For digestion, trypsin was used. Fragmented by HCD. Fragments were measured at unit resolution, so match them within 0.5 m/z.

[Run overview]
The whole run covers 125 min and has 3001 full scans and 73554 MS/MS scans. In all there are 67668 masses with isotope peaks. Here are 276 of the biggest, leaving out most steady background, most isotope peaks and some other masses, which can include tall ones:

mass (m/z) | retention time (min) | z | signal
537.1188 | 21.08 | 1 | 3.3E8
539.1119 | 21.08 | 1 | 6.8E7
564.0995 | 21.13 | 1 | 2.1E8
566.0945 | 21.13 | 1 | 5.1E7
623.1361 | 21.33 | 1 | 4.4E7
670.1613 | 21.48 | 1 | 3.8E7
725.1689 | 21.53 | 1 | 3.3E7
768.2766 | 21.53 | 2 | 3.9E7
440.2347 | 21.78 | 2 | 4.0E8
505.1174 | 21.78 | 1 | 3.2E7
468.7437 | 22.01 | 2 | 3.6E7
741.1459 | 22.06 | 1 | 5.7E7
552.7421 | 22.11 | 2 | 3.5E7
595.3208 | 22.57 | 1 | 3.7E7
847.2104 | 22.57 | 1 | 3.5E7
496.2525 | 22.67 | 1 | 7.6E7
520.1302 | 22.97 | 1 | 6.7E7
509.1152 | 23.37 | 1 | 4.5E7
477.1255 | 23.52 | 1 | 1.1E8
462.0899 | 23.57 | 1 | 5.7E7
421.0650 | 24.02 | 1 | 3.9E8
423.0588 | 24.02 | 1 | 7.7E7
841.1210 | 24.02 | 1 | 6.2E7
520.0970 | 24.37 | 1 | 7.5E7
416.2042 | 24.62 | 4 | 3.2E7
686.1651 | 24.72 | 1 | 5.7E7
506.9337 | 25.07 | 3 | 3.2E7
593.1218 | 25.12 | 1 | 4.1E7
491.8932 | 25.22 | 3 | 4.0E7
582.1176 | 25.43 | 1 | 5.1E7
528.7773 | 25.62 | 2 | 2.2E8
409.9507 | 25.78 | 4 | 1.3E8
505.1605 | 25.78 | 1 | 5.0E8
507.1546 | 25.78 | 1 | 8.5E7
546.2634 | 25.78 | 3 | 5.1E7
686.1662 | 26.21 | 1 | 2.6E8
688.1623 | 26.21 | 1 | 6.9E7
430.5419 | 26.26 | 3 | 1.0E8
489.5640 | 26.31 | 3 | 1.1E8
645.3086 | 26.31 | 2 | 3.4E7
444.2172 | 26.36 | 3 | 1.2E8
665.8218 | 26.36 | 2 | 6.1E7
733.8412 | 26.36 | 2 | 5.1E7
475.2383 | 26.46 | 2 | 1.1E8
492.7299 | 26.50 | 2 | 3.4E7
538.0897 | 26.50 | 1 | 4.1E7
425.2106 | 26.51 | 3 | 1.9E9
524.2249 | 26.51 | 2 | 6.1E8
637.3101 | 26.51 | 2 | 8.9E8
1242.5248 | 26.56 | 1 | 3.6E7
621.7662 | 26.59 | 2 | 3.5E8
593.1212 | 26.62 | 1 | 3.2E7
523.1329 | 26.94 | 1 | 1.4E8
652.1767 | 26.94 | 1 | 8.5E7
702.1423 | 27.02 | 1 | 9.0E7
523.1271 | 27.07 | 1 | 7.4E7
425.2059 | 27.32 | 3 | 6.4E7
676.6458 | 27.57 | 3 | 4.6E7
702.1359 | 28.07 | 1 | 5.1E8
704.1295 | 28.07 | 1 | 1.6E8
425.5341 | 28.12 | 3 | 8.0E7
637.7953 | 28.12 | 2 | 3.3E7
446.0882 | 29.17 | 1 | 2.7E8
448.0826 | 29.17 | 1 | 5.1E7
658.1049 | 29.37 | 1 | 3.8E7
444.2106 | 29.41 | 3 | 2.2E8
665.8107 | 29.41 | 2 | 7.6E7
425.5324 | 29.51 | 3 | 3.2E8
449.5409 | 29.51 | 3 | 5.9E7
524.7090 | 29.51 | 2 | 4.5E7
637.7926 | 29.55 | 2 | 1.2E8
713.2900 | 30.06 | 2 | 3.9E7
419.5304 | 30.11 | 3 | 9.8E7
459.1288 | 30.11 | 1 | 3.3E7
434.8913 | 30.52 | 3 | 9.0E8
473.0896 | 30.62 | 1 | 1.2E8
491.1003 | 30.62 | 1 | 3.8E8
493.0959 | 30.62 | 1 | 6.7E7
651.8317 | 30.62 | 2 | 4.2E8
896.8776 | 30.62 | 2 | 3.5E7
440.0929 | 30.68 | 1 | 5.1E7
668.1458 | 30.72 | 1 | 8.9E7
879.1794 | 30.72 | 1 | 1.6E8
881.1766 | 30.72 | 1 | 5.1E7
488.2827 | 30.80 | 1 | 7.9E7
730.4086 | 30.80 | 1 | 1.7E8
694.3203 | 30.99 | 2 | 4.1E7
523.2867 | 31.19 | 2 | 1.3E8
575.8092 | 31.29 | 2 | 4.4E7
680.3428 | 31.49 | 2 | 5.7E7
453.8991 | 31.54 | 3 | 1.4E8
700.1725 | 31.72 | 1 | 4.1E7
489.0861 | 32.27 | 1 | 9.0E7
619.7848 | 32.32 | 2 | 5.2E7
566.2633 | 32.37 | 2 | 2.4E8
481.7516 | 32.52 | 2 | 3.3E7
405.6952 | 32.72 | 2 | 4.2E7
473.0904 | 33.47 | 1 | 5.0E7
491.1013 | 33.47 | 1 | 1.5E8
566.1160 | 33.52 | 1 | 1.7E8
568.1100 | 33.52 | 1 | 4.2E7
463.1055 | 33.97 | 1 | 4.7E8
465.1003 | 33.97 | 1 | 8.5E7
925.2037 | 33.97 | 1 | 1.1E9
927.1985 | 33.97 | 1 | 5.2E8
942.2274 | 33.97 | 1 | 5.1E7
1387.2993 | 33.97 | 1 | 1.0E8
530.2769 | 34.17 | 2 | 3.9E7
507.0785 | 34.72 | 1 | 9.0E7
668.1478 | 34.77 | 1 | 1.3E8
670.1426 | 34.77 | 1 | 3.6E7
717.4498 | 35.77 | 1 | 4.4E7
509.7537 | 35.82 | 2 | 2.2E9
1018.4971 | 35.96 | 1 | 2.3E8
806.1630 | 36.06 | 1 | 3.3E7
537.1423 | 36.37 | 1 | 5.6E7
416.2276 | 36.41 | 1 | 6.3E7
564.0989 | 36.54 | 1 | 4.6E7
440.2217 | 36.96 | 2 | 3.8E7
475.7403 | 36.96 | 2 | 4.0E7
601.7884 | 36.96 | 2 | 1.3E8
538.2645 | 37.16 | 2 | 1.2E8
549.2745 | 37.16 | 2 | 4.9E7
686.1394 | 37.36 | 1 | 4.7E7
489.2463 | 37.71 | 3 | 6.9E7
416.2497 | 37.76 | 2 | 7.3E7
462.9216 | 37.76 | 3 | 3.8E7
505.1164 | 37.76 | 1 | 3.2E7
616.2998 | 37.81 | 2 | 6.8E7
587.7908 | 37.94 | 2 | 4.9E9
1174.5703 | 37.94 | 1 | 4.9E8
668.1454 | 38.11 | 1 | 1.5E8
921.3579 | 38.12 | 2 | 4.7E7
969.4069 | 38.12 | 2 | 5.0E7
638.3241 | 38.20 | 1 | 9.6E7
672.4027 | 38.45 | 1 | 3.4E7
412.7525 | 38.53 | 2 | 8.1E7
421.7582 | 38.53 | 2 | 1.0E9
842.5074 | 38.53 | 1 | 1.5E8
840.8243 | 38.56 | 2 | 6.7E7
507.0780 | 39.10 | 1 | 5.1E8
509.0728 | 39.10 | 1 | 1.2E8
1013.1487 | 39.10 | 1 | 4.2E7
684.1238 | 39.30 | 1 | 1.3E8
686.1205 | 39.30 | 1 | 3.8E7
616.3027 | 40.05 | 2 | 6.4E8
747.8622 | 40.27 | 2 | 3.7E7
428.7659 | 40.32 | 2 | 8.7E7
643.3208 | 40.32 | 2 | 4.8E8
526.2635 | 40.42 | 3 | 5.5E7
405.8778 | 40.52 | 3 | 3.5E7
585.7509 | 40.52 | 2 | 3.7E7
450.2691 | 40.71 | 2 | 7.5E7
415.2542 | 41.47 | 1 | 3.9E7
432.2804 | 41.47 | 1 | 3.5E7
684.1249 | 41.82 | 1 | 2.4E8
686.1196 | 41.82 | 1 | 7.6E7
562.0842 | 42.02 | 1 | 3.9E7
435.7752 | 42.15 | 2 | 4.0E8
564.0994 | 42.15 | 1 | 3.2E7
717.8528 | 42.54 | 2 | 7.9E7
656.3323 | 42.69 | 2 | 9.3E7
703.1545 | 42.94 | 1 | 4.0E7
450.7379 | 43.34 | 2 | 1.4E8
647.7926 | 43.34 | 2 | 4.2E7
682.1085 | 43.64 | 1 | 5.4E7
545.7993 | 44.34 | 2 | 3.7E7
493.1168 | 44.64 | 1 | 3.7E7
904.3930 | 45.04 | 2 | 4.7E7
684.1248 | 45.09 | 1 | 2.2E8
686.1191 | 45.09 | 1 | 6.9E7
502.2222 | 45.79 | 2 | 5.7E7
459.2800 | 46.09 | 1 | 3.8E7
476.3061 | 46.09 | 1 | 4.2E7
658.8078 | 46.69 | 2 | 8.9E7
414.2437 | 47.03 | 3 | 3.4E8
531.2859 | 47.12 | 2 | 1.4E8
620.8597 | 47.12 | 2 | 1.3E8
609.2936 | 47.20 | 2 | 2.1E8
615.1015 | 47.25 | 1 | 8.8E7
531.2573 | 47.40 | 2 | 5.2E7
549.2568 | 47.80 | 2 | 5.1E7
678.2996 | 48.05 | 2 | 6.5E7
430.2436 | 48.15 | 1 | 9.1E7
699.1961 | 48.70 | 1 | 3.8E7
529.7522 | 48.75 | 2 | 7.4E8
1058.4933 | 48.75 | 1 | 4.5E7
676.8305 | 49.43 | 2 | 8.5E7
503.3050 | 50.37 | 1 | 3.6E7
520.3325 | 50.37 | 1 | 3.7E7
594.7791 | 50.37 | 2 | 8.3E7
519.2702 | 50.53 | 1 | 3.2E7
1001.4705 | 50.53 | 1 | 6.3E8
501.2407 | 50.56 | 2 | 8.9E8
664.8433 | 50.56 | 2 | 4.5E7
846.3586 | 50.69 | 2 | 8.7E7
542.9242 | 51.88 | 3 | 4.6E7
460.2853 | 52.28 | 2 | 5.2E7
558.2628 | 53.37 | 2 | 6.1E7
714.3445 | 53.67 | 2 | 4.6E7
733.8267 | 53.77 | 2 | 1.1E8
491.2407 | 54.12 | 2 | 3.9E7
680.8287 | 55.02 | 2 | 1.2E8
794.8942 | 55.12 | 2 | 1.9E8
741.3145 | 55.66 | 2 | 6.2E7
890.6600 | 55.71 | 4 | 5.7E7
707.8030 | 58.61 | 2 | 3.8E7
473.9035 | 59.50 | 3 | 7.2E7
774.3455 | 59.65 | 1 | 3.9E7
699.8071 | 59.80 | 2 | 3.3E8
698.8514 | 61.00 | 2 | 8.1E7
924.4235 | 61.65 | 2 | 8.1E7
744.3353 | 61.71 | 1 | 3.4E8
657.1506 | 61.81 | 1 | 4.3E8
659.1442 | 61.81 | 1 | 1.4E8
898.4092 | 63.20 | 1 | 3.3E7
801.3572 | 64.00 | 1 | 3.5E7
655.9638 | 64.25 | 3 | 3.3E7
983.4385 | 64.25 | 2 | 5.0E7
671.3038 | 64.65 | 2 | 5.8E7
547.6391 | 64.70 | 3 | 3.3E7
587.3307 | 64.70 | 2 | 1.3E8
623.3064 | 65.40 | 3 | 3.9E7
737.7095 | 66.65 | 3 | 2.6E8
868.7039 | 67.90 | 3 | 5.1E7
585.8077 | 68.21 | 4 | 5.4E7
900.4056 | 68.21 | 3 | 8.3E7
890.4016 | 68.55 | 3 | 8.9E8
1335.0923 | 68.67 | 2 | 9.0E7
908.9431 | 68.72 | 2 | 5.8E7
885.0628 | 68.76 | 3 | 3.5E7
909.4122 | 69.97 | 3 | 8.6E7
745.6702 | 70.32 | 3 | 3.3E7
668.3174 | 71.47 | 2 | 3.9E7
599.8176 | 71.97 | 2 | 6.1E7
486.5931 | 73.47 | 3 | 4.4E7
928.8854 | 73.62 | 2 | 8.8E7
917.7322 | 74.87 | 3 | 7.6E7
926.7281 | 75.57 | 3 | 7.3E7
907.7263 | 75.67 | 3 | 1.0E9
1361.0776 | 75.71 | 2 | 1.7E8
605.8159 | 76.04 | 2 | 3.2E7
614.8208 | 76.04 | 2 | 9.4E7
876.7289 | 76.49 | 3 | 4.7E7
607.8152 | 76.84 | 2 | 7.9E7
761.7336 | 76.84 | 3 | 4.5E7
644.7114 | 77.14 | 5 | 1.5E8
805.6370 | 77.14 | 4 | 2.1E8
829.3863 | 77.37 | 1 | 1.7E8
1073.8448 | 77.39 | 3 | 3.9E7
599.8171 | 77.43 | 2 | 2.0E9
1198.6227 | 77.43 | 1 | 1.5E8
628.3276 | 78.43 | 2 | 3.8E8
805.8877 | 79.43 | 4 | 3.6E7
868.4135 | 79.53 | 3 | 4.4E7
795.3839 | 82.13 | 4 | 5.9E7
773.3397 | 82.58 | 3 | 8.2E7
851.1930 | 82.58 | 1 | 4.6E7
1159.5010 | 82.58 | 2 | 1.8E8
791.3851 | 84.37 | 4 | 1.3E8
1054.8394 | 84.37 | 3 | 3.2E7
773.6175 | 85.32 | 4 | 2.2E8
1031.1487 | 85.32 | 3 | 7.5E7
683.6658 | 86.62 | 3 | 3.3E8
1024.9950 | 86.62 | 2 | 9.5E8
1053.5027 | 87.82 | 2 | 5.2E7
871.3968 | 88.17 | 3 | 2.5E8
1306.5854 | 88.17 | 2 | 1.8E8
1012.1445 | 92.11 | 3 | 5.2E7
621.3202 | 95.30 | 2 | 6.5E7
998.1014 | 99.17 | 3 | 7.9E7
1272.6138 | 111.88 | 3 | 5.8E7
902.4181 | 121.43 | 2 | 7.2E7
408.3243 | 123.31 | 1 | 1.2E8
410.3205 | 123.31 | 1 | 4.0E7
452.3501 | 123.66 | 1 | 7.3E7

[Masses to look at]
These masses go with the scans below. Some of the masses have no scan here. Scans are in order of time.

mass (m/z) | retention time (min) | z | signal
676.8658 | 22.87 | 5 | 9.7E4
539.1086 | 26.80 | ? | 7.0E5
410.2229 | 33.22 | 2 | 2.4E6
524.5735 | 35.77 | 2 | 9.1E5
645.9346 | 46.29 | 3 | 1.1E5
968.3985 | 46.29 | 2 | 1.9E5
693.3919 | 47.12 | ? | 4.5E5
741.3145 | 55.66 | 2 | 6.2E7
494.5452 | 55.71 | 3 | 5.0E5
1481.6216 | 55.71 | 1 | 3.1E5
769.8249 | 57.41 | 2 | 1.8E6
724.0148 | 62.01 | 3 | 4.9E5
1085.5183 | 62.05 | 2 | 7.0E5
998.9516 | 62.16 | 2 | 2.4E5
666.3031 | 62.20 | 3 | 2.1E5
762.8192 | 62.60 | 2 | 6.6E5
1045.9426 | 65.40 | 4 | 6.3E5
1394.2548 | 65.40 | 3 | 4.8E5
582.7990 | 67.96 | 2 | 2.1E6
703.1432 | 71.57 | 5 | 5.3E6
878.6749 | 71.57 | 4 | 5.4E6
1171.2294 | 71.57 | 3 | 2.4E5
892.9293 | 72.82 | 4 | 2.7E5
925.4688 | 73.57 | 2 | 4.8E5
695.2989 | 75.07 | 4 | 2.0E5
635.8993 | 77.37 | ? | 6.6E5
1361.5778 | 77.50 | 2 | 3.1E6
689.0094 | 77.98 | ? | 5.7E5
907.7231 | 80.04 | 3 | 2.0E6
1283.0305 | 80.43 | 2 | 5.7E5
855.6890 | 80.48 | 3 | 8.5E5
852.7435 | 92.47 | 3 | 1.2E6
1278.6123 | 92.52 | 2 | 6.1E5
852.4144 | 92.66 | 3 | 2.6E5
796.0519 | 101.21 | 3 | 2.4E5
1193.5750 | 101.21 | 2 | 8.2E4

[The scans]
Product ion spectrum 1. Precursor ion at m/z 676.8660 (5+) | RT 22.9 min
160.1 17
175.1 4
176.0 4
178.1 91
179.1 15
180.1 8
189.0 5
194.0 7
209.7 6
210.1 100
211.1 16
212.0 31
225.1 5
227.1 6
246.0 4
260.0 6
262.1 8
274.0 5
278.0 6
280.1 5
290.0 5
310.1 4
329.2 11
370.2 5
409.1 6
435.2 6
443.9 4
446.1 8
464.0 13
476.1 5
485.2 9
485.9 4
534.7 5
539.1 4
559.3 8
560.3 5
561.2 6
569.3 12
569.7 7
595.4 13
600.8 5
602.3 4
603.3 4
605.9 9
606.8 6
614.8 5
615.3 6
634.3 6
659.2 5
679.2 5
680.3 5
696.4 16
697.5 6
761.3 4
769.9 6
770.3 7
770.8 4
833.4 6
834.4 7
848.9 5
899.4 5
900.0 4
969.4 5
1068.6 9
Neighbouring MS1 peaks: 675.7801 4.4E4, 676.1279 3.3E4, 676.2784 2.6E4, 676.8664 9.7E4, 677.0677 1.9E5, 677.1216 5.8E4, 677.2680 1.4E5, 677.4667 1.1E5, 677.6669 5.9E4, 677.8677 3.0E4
Possible identities:
* C[Carbamidomethyl]SC[Carbamidomethyl]HGHTEVC[Carbamidomethyl]EPETGTC[Carbamidomethyl]QEC[Carbamidomethyl]QHHTEGPR: 99%
Matched peaks: y1 = 175.1, y3 = 329.2, y5 = 559.3, y6 = 696.4, y7 = 833.4, y14++ = 848.9, y15++ = 899.4, b5 = 602.3, b8 = 969.4, b8++ = 485.2, b10-H2O++ = 605.9, y6 M+1 = 697.5

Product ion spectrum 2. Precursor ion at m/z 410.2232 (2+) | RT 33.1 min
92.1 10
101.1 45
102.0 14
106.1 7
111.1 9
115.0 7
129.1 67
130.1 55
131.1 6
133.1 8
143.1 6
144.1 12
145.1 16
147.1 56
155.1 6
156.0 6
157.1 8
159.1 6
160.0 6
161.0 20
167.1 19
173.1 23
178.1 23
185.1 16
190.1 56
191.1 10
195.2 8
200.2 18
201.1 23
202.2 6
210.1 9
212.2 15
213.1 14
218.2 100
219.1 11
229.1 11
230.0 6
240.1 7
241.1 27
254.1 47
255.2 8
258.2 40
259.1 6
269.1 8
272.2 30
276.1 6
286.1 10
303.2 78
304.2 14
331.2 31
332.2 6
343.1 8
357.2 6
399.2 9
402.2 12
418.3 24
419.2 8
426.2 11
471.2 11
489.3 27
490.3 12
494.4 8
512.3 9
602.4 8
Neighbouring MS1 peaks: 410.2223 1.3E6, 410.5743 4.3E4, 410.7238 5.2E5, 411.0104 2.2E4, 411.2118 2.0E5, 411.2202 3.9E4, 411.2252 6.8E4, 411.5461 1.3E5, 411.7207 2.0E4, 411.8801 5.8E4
Possible identities:
* [Carbamidomethyl]-C[Carbamidomethyl]LASIAK: 45%
* none of these: 55%
Matched peaks: y1 = 147.1, y2 = 218.2, y4 = 418.3, y5 = 489.3, y6 = 602.4, b3 = 402.2, y1-H2O = 129.1, y2-H2O = 200.2, b4-H2O = 471.2, a1 = 190.1, a2 = 303.2, b2 or y3 = 331.2, y4 M+1 = 419.2, y5 M+1 = 490.3

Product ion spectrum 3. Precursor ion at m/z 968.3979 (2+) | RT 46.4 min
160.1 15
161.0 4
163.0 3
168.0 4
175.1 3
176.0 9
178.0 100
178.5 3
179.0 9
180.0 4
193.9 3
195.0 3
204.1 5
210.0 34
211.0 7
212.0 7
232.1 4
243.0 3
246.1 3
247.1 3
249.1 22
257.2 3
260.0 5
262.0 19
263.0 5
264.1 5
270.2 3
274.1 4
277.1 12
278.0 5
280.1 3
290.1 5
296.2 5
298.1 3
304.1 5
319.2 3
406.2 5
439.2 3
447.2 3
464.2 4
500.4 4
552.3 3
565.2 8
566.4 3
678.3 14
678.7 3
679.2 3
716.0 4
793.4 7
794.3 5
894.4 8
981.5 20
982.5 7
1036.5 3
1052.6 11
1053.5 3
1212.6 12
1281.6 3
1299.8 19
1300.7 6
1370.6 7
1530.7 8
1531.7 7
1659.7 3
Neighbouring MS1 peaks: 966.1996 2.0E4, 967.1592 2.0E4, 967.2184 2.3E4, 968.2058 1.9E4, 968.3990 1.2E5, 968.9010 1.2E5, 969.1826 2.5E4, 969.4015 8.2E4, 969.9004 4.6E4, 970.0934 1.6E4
Possible identities:
* YLEC[Carbamidomethyl]ASC[Carbamidomethyl]ASTDLTC[Carbamidomethyl]ER: 99%
Matched peaks: y1 = 175.1, y2 = 304.1, y3 = 464.2, y4 = 565.2, y5 = 678.3, y6 = 793.4, y7 = 894.4, y8 = 981.5, y9 = 1052.6, y10 = 1212.6, y11 = 1299.8, y12 = 1370.6, y13 = 1530.7, y14 = 1659.7, b2 = 277.1, b3 = 406.2, y3-NH3 = 447.2, y11-H2O = 1281.6, a2 = 249.1, y8 M+1 = 982.5, y9 M+1 = 1053.5, y11 M+1 = 1300.7, y13 M+1 = 1531.7

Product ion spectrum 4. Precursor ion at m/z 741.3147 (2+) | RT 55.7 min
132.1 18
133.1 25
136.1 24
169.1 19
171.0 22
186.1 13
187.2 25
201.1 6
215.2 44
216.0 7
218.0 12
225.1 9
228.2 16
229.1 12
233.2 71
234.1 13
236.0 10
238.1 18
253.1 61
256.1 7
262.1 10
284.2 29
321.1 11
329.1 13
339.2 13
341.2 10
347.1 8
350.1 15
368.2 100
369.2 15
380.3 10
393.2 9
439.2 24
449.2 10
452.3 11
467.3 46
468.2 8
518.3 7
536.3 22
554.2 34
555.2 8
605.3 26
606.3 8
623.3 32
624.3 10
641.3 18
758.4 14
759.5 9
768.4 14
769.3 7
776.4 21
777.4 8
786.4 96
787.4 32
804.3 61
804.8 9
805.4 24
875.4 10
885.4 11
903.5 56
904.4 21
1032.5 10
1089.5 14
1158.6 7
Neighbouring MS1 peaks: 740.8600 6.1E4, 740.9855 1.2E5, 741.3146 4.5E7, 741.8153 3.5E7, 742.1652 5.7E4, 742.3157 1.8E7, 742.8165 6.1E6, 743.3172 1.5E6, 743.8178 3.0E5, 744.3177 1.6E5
Possible identities:
* DHDVSSYVEGC[Carbamidomethyl]TL: 99%
Matched peaks: y1 = 132.1, y2 = 233.2, y3 = 393.2, b2 = 253.1, b3 = 368.2, b4 = 467.3, b5 = 554.2, b6 = 641.3, b6++ = 321.1, b7 = 804.3, b8 = 903.5, b8++ = 452.3, b9 = 1032.5, b10 = 1089.5, y2-H2O = 215.2, b3-H2O = 350.1, b4-H2O = 449.2, b5-H2O = 536.3, b6-H2O = 623.3, b7-H2O = 786.4, b8-H2O = 885.4, a2 = 225.1, a4 = 439.2, a7 = 776.4, a8 = 875.4, imm(Y) = 136.1, b3 M+1 = 369.2, b4 M+1 = 468.2, b5 M+1 = 555.2, b6-H2O M+1 = 624.3, b7-H2O M+1 = 787.4, b8 M+1 = 904.4

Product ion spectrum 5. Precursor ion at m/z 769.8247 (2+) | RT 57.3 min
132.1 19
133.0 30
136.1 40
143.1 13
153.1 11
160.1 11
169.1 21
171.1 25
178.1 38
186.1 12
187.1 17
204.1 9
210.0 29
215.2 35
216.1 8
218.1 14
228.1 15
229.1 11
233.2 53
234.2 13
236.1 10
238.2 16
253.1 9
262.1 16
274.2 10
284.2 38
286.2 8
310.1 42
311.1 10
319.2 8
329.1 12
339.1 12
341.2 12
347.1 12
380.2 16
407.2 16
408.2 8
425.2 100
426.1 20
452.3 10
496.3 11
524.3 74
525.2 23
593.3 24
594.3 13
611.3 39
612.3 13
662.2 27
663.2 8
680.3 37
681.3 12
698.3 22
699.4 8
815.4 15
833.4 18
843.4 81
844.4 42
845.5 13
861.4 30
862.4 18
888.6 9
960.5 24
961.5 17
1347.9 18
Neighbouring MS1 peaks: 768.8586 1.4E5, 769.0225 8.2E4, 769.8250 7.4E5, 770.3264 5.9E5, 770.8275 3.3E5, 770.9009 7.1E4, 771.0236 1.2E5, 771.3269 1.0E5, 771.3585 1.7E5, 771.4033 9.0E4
Against scan 4, this peptide measures about 57.02 Da heavier. The peaks in common include scan 4's y1 and y2. Shifted by that mass: scan 4's b2 to 310.1, b3 to 425.2, b4 to 524.3, b5 to 611.3, b6 to 698.3.
Possible identities:
* [Carbamidomethyl]-DHDVSSYVEGC[Carbamidomethyl]TL: 70%
* none of these: 30%
Matched peaks: y1 = 132.1, y2 = 233.2, b2 = 310.1, b3 = 425.2, b4 = 524.3, b5 = 611.3, b6 = 698.3, b7 = 861.4, b8 = 960.5, y2-H2O = 215.2, b3-H2O = 407.2, b5-H2O = 593.3, b6-H2O = 680.3, b7-H2O = 843.4, a4 = 496.3, a7 = 833.4, imm(Y) = 136.1, b3 M+1 = 426.1, b4 M+1 = 525.2, b5 M+1 = 612.3, b6-H2O M+1 = 681.3, b6 M+1 = 699.4, b7-H2O M+1 = 844.4, b7 M+1 = 862.4, b8 M+1 = 961.5

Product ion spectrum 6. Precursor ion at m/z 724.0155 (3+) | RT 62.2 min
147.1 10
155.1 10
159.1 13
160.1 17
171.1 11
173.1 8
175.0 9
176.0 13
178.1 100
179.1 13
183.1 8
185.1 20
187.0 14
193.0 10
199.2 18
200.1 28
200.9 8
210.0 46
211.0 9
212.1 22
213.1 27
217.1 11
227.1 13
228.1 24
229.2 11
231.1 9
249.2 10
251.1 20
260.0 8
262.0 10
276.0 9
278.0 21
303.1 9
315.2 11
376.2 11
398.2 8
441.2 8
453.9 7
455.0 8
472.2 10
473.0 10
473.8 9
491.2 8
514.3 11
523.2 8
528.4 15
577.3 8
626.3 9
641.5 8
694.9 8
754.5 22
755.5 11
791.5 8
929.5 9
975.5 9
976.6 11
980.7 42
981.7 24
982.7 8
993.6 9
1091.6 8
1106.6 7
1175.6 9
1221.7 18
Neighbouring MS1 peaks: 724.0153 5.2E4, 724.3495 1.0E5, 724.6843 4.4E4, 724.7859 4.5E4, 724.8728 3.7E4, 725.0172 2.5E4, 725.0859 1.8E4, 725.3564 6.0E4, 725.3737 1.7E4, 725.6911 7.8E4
Possible identities:
* [Acetyl]-AEPDYIDDDNPELIRPQK: 90%
Matched peaks: y1 = 147.1, y4 = 528.4, y5 = 641.5, y6 = 754.5, y8 = 980.7, y8++ = 491.2, b4 = 455.0, y6 M+1 = 755.5, y8 M+1 = 981.7

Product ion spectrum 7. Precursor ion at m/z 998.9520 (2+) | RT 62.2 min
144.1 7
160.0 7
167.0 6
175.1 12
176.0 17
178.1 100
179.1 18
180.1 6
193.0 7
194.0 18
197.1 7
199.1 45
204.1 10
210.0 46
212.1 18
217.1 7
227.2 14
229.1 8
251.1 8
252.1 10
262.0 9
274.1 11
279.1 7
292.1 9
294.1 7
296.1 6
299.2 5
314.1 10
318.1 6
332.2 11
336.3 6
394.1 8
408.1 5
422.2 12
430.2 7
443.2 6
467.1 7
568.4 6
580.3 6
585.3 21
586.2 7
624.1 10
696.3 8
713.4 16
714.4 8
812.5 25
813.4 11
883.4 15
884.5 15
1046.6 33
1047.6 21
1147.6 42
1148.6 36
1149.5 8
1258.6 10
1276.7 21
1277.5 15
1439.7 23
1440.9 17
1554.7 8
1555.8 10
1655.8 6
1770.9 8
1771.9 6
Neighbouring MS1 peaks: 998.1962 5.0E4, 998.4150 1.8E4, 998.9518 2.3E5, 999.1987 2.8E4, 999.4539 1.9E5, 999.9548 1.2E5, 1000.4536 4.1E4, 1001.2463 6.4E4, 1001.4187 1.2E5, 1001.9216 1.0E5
Possible identities:
* IIDTDYETYAVQYSC[Carbamidomethyl]R: 99%
Matched peaks: y1 = 175.1, y3 = 422.2, y4 = 585.3, y5 = 713.4, y6 = 812.5, y7 = 883.4, y8 = 1046.6, y9 = 1147.6, y10 = 1276.7, y11 = 1439.7, y12 = 1554.7, y13 = 1655.8, y14 = 1770.9, b2 = 227.2, b4 = 443.2, y2-NH3 = 318.1, y4-NH3 = 568.4, y5-NH3 = 696.3, y10-H2O = 1258.6, a2 = 199.1, a3 = 314.1, y4 M+1 = 586.2, y5 M+1 = 714.4, y6 M+1 = 813.4, y8 M+1 = 1047.6, y9 M+1 = 1148.6, y10 M+1 = 1277.5, y11 M+1 = 1440.9, y14 M+1 = 1771.9

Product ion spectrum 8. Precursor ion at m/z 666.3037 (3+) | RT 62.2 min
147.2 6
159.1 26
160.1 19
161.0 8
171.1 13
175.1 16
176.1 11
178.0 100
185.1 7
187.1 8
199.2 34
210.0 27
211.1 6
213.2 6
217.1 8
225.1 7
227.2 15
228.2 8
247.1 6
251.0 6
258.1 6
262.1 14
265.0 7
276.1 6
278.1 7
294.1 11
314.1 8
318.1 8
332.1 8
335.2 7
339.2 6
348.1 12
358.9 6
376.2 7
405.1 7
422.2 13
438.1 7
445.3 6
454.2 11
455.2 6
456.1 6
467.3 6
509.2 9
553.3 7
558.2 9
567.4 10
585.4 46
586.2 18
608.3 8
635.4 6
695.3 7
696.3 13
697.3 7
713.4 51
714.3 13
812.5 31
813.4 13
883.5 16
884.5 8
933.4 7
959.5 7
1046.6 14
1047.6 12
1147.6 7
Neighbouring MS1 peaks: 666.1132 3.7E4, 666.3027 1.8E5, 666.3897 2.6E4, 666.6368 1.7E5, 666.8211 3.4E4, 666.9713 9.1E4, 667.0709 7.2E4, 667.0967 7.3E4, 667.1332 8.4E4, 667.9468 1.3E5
The same neutral mass as scan 7, at another charge and at about the same time. The peaks in common include that scan's y1, y3, y4, y5, y6, y7, y8 and y9.
Possible identities:
* IIDTDYETYAVQYSC[Carbamidomethyl]R: 99%
Matched peaks: y1 = 175.1, y2 = 335.2, y3 = 422.2, y4 = 585.4, y5 = 713.4, y6 = 812.5, y7 = 883.5, y8 = 1046.6, y9 = 1147.6, b2 = 227.2, y4-H2O = 567.4, y5-H2O = 695.3, y5-NH3 = 696.3, b8-H2O++ = 467.3, a2 = 199.2, b9++ or b5 = 558.2, y4 M+1 = 586.2, y5-NH3 M+1 = 697.3, y5 M+1 = 714.3, y6 M+1 = 813.4, y7 M+1 = 884.5

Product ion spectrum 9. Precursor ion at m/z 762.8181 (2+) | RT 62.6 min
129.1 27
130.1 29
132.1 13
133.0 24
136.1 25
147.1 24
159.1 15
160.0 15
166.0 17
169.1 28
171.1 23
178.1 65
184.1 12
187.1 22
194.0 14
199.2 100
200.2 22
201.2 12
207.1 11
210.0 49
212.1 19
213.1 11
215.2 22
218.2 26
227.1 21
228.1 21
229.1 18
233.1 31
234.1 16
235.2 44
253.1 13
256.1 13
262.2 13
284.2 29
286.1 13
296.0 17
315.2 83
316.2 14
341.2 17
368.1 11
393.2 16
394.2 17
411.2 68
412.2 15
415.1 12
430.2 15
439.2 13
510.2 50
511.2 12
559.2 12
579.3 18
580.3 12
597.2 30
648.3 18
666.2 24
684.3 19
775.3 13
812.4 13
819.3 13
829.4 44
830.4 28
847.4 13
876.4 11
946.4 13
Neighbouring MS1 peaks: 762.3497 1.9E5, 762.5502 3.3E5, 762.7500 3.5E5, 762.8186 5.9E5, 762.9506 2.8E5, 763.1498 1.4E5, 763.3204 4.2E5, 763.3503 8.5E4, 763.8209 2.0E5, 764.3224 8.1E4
Against scan 4, this peptide measures about 43.01 Da heavier. Recurring here: scan 4's y1, y2 and y3. Shifted by that mass: that scan's b2 to 296.0, b3 to 411.2, b4 to 510.2, b5 to 597.2, b6 to 684.3.
Possible identities:
* [Carbamyl]-DHDVSSYVEGC[Carbamidomethyl]TL: 90%
Matched peaks: y1 = 132.1, y2 = 233.1, y3 = 393.2, b1 = 159.1, b2 = 296.0, b3 = 411.2, b4 = 510.2, b5 = 597.2, b6 = 684.3, b7 = 847.4, b8 = 946.4, y2-H2O = 215.2, b6-H2O = 666.2, b7-H2O = 829.4, y5 or b5-H2O = 579.3, imm(Y) = 136.1, b3 M+1 = 412.2, b4 M+1 = 511.2, b7-H2O M+1 = 830.4

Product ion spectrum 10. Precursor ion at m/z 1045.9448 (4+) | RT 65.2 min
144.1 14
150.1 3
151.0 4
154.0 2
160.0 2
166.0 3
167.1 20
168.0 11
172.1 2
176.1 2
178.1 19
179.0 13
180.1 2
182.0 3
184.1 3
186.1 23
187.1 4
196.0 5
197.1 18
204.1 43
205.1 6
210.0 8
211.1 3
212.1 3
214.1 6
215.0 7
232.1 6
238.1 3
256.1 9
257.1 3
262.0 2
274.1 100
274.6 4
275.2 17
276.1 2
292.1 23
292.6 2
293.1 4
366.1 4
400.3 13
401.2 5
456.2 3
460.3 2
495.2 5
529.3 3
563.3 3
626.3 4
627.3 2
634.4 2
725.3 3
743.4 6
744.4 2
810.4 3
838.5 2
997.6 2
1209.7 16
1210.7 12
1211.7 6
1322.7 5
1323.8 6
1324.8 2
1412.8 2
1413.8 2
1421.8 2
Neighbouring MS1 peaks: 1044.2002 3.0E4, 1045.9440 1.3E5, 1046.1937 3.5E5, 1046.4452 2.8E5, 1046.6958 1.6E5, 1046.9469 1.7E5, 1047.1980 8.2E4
Possible identities:
* C[Carbamidomethyl]IC[Carbamidomethyl]NSGYE[Carbamidomethyl]VDSTGKNC[Carbamidomethyl]VDINEC[Carbamidomethyl]VLNSLLC[Carbamidomethyl]DNGQC[Carbamidomethyl]R: 10%
* C[Carbamidomethyl]IC[Carbamidomethyl]NSGYEVDSTGKNC[Carbamidomethyl]VDINE[Carbamidomethyl]C[Carbamidomethyl]VLNSLLC[Carbamidomethyl]DNGQC[Carbamidomethyl]R: 10%
* C[Carbamidomethyl]IC[Carbamidomethyl]NSGYEVD[Carbamidomethyl]STGKNC[Carbamidomethyl]VDINEC[Carbamidomethyl]VLNSLLC[Carbamidomethyl]DNGQC[Carbamidomethyl]R: 5%
* C[Carbamidomethyl]IC[Carbamidomethyl]NSGYEVDSTGKNC[Carbamidomethyl]VD[Carbamidomethyl]INEC[Carbamidomethyl]VLNSLLC[Carbamidomethyl]DNGQC[Carbamidomethyl]R: 5%
* none of these: 70%
Too few site-determining ions to place the modification firmly.
Matched peaks, taking the likeliest candidate: y3++ = 232.1, y5 = 634.4, y12++ = 725.3, b2 = 274.1, b2-H2O = 256.1

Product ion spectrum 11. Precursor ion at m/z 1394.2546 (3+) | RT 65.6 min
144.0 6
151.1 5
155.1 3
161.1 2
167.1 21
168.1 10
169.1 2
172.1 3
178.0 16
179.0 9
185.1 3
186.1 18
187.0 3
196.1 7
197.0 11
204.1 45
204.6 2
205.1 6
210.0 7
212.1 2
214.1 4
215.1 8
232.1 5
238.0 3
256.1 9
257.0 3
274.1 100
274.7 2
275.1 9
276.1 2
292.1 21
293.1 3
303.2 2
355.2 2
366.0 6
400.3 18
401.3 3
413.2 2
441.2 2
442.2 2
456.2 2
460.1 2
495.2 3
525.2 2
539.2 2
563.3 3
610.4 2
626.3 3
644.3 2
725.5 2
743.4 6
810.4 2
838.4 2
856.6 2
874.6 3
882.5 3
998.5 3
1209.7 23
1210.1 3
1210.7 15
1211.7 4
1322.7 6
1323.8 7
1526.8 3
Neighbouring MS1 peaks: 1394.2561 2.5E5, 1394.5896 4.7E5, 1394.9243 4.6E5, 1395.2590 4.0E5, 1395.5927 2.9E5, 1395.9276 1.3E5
Possible identities: unknown

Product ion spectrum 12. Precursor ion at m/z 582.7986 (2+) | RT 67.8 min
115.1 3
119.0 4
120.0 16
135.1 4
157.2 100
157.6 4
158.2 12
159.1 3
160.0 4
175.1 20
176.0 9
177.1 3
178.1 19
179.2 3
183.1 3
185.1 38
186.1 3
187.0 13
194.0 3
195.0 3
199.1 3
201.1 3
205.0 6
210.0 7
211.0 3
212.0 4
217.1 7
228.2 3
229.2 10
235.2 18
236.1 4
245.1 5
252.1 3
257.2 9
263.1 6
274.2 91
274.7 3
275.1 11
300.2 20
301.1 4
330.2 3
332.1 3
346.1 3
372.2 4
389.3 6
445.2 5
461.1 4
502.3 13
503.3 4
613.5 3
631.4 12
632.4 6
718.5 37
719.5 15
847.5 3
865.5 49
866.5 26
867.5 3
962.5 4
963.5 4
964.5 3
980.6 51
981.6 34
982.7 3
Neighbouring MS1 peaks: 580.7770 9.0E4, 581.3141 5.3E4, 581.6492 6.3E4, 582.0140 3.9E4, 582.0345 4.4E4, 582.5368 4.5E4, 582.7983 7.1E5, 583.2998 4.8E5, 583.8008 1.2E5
Possible identities:
* ALDFSELDVR: 99%
Matched peaks: y1 = 175.1, y2 = 274.2, y3 = 389.3, y4 = 502.3, y5 = 631.4, y6 = 718.5, y7 = 865.5, y8 = 980.6, b2 = 185.1, b3 = 300.2, y2-NH3 = 257.2, y3-NH3 = 372.2, y5-H2O = 613.5, y7-H2O = 847.5, y8-NH3 = 963.5, a2 or y1-H2O = 157.2, imm(F) = 120.0, y4 M+1 = 503.3, y5 M+1 = 632.4, y6 M+1 = 719.5, y7 M+1 = 866.5, y8-NH3 M+1 = 964.5, y8 M+1 = 981.6

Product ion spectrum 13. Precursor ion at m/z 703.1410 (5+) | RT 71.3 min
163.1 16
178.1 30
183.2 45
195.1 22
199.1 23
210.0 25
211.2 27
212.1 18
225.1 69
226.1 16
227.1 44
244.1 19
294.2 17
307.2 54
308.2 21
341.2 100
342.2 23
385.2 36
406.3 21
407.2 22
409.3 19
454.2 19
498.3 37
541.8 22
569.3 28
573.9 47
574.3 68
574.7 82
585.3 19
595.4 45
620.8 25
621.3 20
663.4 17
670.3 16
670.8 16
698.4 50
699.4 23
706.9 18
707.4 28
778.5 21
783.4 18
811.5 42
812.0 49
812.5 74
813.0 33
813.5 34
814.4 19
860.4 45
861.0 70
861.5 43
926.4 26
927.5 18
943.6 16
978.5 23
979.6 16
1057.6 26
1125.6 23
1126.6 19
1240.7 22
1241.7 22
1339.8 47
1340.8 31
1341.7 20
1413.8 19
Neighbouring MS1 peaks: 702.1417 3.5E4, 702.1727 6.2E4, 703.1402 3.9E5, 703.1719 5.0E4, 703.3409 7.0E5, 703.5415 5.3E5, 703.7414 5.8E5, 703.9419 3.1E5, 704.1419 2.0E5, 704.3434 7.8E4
Possible identities:
* SHC[Carbamidomethyl]IAEIDKDAVPENLPPLTADFAEDKEVC[Carbamidomethyl]K: 99%
Matched peaks: y2 = 307.2, y3 = 406.3, y5 = 663.4, y6 = 778.5, y7++ = 454.2, y8 = 978.5, y9 = 1125.6, y12++ = 706.9, y14++ = 812.0, y15++ = 860.4, y15+++ = 574.3, b2 = 225.1, b3 = 385.2, b4 = 498.3, b5 = 569.3, b6 = 698.4, b7 = 811.5, b8 = 926.4, b10++ = 585.3, b12 = 1339.8, b11++ or y10++ = 620.8, a6 or b12++ = 670.3, b14++ or a7 = 783.4, y10 or b11 = 1240.7, b6 M+1 = 699.4, b8 M+1 = 927.5, y8 M+1 = 979.6, y9 M+1 = 1126.6, b12 M+1 = 1340.8

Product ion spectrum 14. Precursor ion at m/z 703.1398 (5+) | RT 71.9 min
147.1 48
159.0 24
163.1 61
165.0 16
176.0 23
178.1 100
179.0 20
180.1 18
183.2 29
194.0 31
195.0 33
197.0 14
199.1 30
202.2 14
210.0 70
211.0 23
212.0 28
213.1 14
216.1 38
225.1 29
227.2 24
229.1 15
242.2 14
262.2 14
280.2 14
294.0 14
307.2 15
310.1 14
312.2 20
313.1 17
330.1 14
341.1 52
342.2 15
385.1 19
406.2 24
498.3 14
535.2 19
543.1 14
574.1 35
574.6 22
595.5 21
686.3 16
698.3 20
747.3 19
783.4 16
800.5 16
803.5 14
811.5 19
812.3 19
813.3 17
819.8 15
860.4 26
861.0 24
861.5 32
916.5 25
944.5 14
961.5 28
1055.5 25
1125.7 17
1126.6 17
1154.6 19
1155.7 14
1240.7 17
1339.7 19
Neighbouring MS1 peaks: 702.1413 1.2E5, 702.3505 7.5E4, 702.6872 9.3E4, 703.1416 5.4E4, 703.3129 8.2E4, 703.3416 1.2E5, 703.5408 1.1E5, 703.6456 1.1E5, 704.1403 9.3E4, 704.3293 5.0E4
The same precursor as scan 13. Shared peaks include that scan's b6, b7, b12, y2, y3, y9, y15++ and y15+++.
Possible identities:
* SHC[Carbamidomethyl]IAEIDKDAVPENLPPLTADFAEDKEVC[Carbamidomethyl]K: 99%
Matched peaks: y1 = 147.1, y2 = 307.2, y3 = 406.2, y4 = 535.2, y9 = 1125.7, y15++ = 860.4, y15+++ = 574.1, b2 = 225.1, b3 = 385.1, b4 = 498.3, b6 = 698.3, b7 = 811.5, b12 = 1339.7, y8-NH3 = 961.5, a2 = 197.0, b14++ or a7 = 783.4, b11 or y10 = 1240.7

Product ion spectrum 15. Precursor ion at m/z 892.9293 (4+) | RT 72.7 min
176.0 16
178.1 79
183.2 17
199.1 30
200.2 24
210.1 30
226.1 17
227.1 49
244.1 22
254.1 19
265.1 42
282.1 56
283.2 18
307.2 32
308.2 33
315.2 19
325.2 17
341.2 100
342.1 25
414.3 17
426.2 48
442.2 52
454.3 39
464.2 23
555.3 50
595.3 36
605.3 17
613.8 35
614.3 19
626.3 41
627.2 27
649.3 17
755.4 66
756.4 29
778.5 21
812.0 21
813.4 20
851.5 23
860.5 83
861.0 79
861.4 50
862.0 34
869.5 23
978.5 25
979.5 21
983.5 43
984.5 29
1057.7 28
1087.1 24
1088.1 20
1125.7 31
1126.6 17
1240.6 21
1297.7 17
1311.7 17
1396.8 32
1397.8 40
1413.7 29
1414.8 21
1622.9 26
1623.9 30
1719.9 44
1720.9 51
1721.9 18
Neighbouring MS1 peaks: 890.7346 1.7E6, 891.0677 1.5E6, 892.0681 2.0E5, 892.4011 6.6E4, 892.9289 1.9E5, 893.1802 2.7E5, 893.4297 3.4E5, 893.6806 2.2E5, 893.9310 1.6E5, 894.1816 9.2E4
Possible identities:
* [Carbamidomethyl]-SHC[Carbamidomethyl]IAEIDKDAVPENLPPLTADFAEDKEVC[Carbamidomethyl]K: 50%
* SH[Carbamidomethyl]C[Carbamidomethyl]IAEIDKDAVPENLPPLTADFAEDKEVC[Carbamidomethyl]K: 25%
* none of these: 25%
Too few site-determining ions to place the modification firmly.
Matched peaks, taking the likeliest candidate: y2 = 307.2, y6 = 778.5, y7++ = 454.3, y8 = 978.5, y9 = 1125.7, y10 = 1240.6, y11 = 1311.7, y14 = 1622.9, y15 = 1719.9, y15++ = 860.5, y19++ = 1087.1, b2 = 282.1, b3 = 442.2, b4 = 555.3, b5 = 626.3, b6 = 755.4, b8 = 983.5, b10++ = 613.8, b11 = 1297.7, b11++ = 649.3, a3 = 414.3, b14++ or y14++ = 812.0, y15-H2O++ or b7-NH3 = 851.5, b6 M+1 = 756.4, b8 M+1 = 984.5, y9 M+1 = 1126.6, y15 M+1 = 1720.9

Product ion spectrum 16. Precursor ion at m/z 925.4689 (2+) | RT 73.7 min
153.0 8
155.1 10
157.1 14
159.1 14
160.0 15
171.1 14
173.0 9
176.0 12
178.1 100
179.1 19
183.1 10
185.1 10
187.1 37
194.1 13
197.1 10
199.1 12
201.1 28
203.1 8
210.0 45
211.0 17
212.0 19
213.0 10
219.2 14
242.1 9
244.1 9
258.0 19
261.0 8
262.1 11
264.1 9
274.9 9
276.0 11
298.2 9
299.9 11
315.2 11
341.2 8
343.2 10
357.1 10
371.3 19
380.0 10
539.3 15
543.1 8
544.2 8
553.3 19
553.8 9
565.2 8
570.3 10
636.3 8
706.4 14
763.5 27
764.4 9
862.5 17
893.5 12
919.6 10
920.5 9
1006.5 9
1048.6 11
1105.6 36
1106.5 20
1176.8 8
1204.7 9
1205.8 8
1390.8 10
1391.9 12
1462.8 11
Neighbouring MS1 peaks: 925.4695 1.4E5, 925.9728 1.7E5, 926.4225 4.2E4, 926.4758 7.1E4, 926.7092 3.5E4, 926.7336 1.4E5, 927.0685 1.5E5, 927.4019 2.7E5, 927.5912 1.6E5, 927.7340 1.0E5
Possible identities:
* VGEAIVHGVGEGVGEALGEA: 99%
Matched peaks: y2 = 219.2, b2 = 157.1, b4 = 357.1, b7 = 706.4, b8 = 763.5, b9 = 862.5, b10 = 919.6, b11 = 1048.6, b12 = 1105.6, b13 = 1204.7, b15 = 1390.8, y4-H2O = 371.3, b8 M+1 = 764.4, b12 M+1 = 1106.5, b13 M+1 = 1205.8

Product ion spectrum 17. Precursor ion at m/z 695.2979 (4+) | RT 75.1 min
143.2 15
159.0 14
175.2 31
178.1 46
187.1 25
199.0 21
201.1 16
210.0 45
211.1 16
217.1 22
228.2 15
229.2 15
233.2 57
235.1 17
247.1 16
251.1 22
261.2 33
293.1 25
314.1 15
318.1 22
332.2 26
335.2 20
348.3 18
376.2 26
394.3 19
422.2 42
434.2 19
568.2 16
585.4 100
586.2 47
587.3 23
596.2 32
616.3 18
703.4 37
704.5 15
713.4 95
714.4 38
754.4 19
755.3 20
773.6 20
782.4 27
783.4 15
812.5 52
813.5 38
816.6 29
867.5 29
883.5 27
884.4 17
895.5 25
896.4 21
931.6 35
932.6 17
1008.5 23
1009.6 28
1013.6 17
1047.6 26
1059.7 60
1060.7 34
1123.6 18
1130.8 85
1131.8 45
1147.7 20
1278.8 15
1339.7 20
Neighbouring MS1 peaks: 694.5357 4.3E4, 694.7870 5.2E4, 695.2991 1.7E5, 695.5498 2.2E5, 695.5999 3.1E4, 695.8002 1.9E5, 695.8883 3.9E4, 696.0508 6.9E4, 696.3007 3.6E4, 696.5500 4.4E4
Possible identities: no peptide assigned

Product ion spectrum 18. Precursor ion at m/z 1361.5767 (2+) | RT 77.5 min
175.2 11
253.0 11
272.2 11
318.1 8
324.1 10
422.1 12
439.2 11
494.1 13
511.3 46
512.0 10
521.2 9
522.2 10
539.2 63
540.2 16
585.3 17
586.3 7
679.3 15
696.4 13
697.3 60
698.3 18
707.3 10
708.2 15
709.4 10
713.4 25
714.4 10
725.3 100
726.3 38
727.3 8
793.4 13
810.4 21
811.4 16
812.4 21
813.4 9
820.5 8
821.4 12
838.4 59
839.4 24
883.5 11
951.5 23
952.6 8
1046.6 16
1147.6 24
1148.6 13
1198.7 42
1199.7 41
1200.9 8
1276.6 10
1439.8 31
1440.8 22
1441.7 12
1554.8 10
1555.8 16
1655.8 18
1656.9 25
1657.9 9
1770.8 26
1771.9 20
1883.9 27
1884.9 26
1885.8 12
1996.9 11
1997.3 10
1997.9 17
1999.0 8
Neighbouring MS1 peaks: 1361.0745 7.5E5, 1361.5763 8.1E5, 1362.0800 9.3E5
Possible identities:
* GNDDHWIIDTDYETYAVQYSC[Carbamidomethyl]R as its M+1 isotope: 85%
* none of these: 15%
Matched peaks: y1 = 175.2, y3 = 422.1, y4 = 585.3, y5 = 713.4, y6 = 812.4, y7 = 883.5, y8 = 1046.6, y9 = 1147.6, y10 = 1276.6, y11 = 1439.8, y12 = 1554.8, y13 = 1655.8, y14 = 1770.8, y15 = 1883.9, y16 = 1996.9, b5 = 539.2, b6 = 725.3, b7 = 838.4, b8 = 951.5, y2-NH3 = 318.1, y5-NH3 = 696.4, b5-H2O = 521.2, b5-NH3 = 522.2, b6-H2O = 707.3, b6-NH3 = 708.2, b7-H2O = 820.5, b7-NH3 = 821.4, a5 = 511.3, a6 = 697.3, a7 = 810.4, b5 M+1 = 540.2, y4 M+1 = 586.3, y5 M+1 = 714.4, b6 M+1 = 726.3, y6 M+1 = 813.4, b7 M+1 = 839.4, b8 M+1 = 952.6, y9 M+1 = 1148.6, y11 M+1 = 1440.8, y14 M+1 = 1771.9, y15 M+1 = 1884.9

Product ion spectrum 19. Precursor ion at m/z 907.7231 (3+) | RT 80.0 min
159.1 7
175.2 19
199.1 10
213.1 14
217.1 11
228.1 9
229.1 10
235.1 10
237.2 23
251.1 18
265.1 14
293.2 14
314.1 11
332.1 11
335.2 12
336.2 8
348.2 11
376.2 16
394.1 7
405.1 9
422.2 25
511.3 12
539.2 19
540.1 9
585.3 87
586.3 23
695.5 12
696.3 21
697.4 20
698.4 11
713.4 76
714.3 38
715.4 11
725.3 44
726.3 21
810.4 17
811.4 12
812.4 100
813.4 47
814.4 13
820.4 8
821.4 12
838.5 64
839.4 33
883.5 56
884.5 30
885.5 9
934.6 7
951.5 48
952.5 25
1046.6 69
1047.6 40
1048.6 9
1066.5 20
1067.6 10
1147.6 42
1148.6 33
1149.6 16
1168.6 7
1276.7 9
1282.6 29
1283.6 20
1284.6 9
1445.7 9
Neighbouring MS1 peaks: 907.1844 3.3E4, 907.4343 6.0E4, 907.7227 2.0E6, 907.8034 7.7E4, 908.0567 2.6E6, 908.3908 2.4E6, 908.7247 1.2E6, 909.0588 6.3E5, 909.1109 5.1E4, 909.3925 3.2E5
Against scan 7, this peptide measures about 724.26 Da heavier. Recurring here: scan 7's y3, y4, y5, y6, y7, y8, y9 and y10. Shifted by that mass: scan 7's b2 to 951.5 (b8 here).
Possible identities:
* GNDDHWIIDTDYETYAVQYSC[Carbamidomethyl]R: 99%
Matched peaks: y1 = 175.2, y2 = 335.2, y3 = 422.2, y4 = 585.3, y4++ = 293.2, y5 = 713.4, y6 = 812.4, y7 = 883.5, y8 = 1046.6, y9 = 1147.6, y10 = 1276.7, b5 = 539.2, b6 = 725.3, b8 = 951.5, b9 = 1066.5, b11 = 1282.6, b12 = 1445.7, y5-H2O = 695.5, y5-NH3 = 696.3, b7-H2O = 820.4, b7-NH3 = 821.4, a5 = 511.3, a7 = 810.4, b7 or b14++ = 838.5, imm(W) = 159.1, b5 M+1 = 540.1, y4 M+1 = 586.3, y5 M+1 = 714.3, b6 M+1 = 726.3, y6 M+1 = 813.4, y7 M+1 = 884.5, b8 M+1 = 952.5, y8 M+1 = 1047.6, b9 M+1 = 1067.6, y9 M+1 = 1148.6, b11 M+1 = 1283.6

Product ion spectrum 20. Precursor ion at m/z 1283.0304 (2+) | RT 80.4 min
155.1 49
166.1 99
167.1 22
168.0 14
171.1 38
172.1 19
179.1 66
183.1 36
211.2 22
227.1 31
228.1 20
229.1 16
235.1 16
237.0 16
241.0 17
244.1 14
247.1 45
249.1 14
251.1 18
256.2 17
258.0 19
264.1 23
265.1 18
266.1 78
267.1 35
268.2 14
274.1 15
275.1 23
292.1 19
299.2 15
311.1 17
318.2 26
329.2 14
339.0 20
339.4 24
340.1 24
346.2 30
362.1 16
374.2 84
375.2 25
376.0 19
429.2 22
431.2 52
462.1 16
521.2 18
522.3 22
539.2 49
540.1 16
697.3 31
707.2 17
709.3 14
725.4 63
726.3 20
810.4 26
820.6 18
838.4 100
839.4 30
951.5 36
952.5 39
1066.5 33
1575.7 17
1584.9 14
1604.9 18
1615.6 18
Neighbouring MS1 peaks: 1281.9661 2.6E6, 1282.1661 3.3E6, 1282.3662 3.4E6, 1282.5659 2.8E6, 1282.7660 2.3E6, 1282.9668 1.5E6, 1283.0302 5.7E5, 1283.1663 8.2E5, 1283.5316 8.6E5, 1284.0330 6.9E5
Compared with scan 19, this peptide measures about 156.10 Da lighter. Shared peaks include scan 19's b5, b6, b8 and b9. Moved by the same mass: scan 19's y2 to 179.1 (y1 here), y3 to 266.1 (y2 here), y4 to 429.2 (y3 here).
Possible identities:
* GNDDHWIIDTDYETYAVQYSC[Carbamidomethyl]: 90%
Matched peaks: y1 = 179.1, y2 = 266.1, y3 = 429.2, b2 = 172.1, b5 = 539.2, b6 = 725.4, b7 = 838.4, b8 = 951.5, b9 = 1066.5, y2-NH3 = 249.1, y6-H2O = 709.3, b2-NH3 = 155.1, b5-H2O = 521.2, b5-NH3 = 522.3, b6-H2O = 707.2, a4 = 374.2, a6 = 697.3, a7 = 810.4, b5 M+1 = 540.1, b6 M+1 = 726.3, b7 M+1 = 839.4

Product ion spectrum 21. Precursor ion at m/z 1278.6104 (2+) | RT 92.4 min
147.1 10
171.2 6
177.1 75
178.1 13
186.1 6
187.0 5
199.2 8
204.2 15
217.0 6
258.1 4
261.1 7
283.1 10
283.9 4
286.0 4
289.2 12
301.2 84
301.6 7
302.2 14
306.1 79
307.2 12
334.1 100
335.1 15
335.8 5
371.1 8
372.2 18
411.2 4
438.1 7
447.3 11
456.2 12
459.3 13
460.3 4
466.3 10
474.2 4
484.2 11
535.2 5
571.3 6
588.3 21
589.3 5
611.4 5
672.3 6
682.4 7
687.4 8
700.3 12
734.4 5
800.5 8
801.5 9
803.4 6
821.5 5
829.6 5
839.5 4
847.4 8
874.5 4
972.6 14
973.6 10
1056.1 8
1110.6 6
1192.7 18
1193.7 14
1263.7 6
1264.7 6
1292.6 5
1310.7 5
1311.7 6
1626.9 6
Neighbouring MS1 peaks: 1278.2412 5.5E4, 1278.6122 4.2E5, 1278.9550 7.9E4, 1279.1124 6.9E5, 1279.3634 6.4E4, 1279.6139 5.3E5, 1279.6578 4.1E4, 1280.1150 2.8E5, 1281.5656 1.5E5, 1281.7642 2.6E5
Possible identities:
* GFEIPTN[Deamidated]GLSEFAGYGDLVESAPGK: 85%
* none of these: 15%
Matched peaks: y1 = 147.1, y2 = 204.2, y3 = 301.2, y4 = 372.2, y5 = 459.3, y6 = 588.3, y7 = 687.4, y8 = 800.5, y10 = 972.6, y12 = 1192.7, y13 = 1263.7, b3 = 334.1, b4 = 447.3, y2-H2O = 186.1, y3-H2O = 283.1, y6-NH3 = 571.3, a2 = 177.1, a3 = 306.1, y5 M+1 = 460.3, y6 M+1 = 589.3, y10 M+1 = 973.6, y12 M+1 = 1193.7, y13 M+1 = 1264.7

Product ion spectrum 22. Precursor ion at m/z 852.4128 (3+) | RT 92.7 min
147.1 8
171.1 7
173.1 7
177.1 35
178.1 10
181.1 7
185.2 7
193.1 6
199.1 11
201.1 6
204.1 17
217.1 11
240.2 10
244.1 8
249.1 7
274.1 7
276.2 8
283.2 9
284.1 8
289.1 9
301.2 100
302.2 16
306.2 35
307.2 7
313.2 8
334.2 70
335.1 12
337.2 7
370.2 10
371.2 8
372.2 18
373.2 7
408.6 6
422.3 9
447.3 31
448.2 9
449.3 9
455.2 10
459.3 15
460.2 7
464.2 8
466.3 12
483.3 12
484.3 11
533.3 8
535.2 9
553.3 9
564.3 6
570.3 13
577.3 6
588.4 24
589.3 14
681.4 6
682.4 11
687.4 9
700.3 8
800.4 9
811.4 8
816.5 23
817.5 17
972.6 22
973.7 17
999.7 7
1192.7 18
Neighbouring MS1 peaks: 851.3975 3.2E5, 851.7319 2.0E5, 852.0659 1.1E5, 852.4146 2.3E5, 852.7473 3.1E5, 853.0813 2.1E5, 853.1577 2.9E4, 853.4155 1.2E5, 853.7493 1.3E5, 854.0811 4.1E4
Against scan 21, the neutral mass is about 0.99 Da lighter. Recurring here: scan 21's y3, y4, y5, y6, y7, y8, y10 and y12.
Possible identities:
* GFEIPTNGLSEFAGYGDLVESAPGK: 99%
Matched peaks: y1 = 147.1, y2 = 204.1, y3 = 301.2, y4 = 372.2, y5 = 459.3, y6 = 588.4, y7 = 687.4, y8 = 800.4, y10 = 972.6, y12 = 1192.7, b3 = 334.2, b4 = 447.3, b8 = 816.5, b13++ = 682.4, y3-H2O = 283.2, y6-H2O = 570.3, a2 = 177.1, a3 = 306.2, b4 M+1 = 448.2, y10 M+1 = 973.7

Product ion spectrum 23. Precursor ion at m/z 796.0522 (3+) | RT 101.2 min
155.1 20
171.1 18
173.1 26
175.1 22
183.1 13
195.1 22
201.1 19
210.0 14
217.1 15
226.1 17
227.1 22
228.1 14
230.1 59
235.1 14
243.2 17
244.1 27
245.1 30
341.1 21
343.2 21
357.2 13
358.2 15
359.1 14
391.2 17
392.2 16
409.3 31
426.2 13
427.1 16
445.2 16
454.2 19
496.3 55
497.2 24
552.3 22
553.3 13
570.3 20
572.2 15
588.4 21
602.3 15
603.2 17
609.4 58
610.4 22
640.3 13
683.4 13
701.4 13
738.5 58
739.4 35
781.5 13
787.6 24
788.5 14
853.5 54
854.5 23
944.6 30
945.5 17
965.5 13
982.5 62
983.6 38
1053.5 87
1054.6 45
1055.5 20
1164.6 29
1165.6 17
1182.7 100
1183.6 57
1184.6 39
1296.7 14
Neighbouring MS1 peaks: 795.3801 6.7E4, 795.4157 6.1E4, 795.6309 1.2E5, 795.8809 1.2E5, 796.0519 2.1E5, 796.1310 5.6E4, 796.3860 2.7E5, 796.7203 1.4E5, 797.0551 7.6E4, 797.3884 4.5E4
Possible identities:
* TQIGTSIQDFIEAEDELSSFR: 99%
Matched peaks: y1 = 175.1, y3 = 409.3, y4 = 496.3, y5 = 609.4, y6 = 738.5, y7 = 853.5, y8 = 982.5, y9 = 1053.5, y10 = 1182.7, b2 = 230.1, b3 = 343.2, b6 = 588.4, b7 = 701.4, b9 = 944.6, b11++ = 603.2, y8-NH3 = 965.5, y10-H2O = 1164.6, b6-H2O = 570.3, b7-H2O = 683.4, y4 M+1 = 497.2, y5 M+1 = 610.4, y6 M+1 = 739.4, y7 M+1 = 854.5, b9 M+1 = 945.5, y8 M+1 = 983.6, y9 M+1 = 1054.6, y10-H2O M+1 = 1165.6, y10 M+1 = 1183.6

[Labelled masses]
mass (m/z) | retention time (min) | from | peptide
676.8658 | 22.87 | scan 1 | C[Carbamidomethyl]SC[Carbamidomethyl]HGHTEVC[Carbamidomethyl]EPETGTC[Carbamidomethyl]QEC[Carbamidomethyl]QHHTEGPR
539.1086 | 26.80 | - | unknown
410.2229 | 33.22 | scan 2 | [Carbamidomethyl]-C[Carbamidomethyl]LASIAK (only a guess)
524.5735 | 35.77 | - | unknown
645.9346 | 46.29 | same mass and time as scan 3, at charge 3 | YLEC[Carbamidomethyl]ASC[Carbamidomethyl]ASTDLTC[Carbamidomethyl]ER
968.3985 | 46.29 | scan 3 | YLEC[Carbamidomethyl]ASC[Carbamidomethyl]ASTDLTC[Carbamidomethyl]ER
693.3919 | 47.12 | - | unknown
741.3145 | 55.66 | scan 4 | DHDVSSYVEGC[Carbamidomethyl]TL
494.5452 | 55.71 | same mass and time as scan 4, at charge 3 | DHDVSSYVEGC[Carbamidomethyl]TL
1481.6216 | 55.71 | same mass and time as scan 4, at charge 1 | DHDVSSYVEGC[Carbamidomethyl]TL
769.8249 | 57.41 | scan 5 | [Carbamidomethyl]-DHDVSSYVEGC[Carbamidomethyl]TL (uncertain)
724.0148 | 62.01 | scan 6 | [Acetyl]-AEPDYIDDDNPELIRPQK
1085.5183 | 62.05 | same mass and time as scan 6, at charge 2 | [Acetyl]-AEPDYIDDDNPELIRPQK
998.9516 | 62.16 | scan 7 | IIDTDYETYAVQYSC[Carbamidomethyl]R
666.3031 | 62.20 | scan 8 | IIDTDYETYAVQYSC[Carbamidomethyl]R
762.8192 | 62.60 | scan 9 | [Carbamyl]-DHDVSSYVEGC[Carbamidomethyl]TL
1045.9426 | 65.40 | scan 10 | C[Carbamidomethyl]IC[Carbamidomethyl]NSGYE[Carbamidomethyl]VDSTGKNC[Carbamidomethyl]VDINEC[Carbamidomethyl]VLNSLLC[Carbamidomethyl]DNGQC[Carbamidomethyl]R (only a guess)
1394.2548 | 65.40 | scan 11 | unknown
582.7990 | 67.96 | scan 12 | ALDFSELDVR
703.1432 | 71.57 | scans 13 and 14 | SHC[Carbamidomethyl]IAEIDKDAVPENLPPLTADFAEDKEVC[Carbamidomethyl]K
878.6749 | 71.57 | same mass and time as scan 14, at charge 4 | SHC[Carbamidomethyl]IAEIDKDAVPENLPPLTADFAEDKEVC[Carbamidomethyl]K
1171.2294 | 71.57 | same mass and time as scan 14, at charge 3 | SHC[Carbamidomethyl]IAEIDKDAVPENLPPLTADFAEDKEVC[Carbamidomethyl]K
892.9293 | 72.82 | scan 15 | [Carbamidomethyl]-SHC[Carbamidomethyl]IAEIDKDAVPENLPPLTADFAEDKEVC[Carbamidomethyl]K (only a guess)
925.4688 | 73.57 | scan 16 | VGEAIVHGVGEGVGEALGEA
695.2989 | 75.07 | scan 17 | unknown
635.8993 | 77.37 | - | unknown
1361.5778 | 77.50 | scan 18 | GNDDHWIIDTDYETYAVQYSC[Carbamidomethyl]R as its M+1 isotope
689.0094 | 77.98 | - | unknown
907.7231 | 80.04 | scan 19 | GNDDHWIIDTDYETYAVQYSC[Carbamidomethyl]R
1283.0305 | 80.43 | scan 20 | GNDDHWIIDTDYETYAVQYSC[Carbamidomethyl]
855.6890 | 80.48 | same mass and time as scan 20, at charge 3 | GNDDHWIIDTDYETYAVQYSC[Carbamidomethyl]
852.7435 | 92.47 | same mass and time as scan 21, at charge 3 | GFEIPTN[Deamidated]GLSEFAGYGDLVESAPGK
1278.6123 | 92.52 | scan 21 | GFEIPTN[Deamidated]GLSEFAGYGDLVESAPGK
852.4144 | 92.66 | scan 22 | GFEIPTNGLSEFAGYGDLVESAPGK
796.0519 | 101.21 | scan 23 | TQIGTSIQDFIEAEDELSSFR
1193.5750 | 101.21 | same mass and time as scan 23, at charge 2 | TQIGTSIQDFIEAEDELSSFR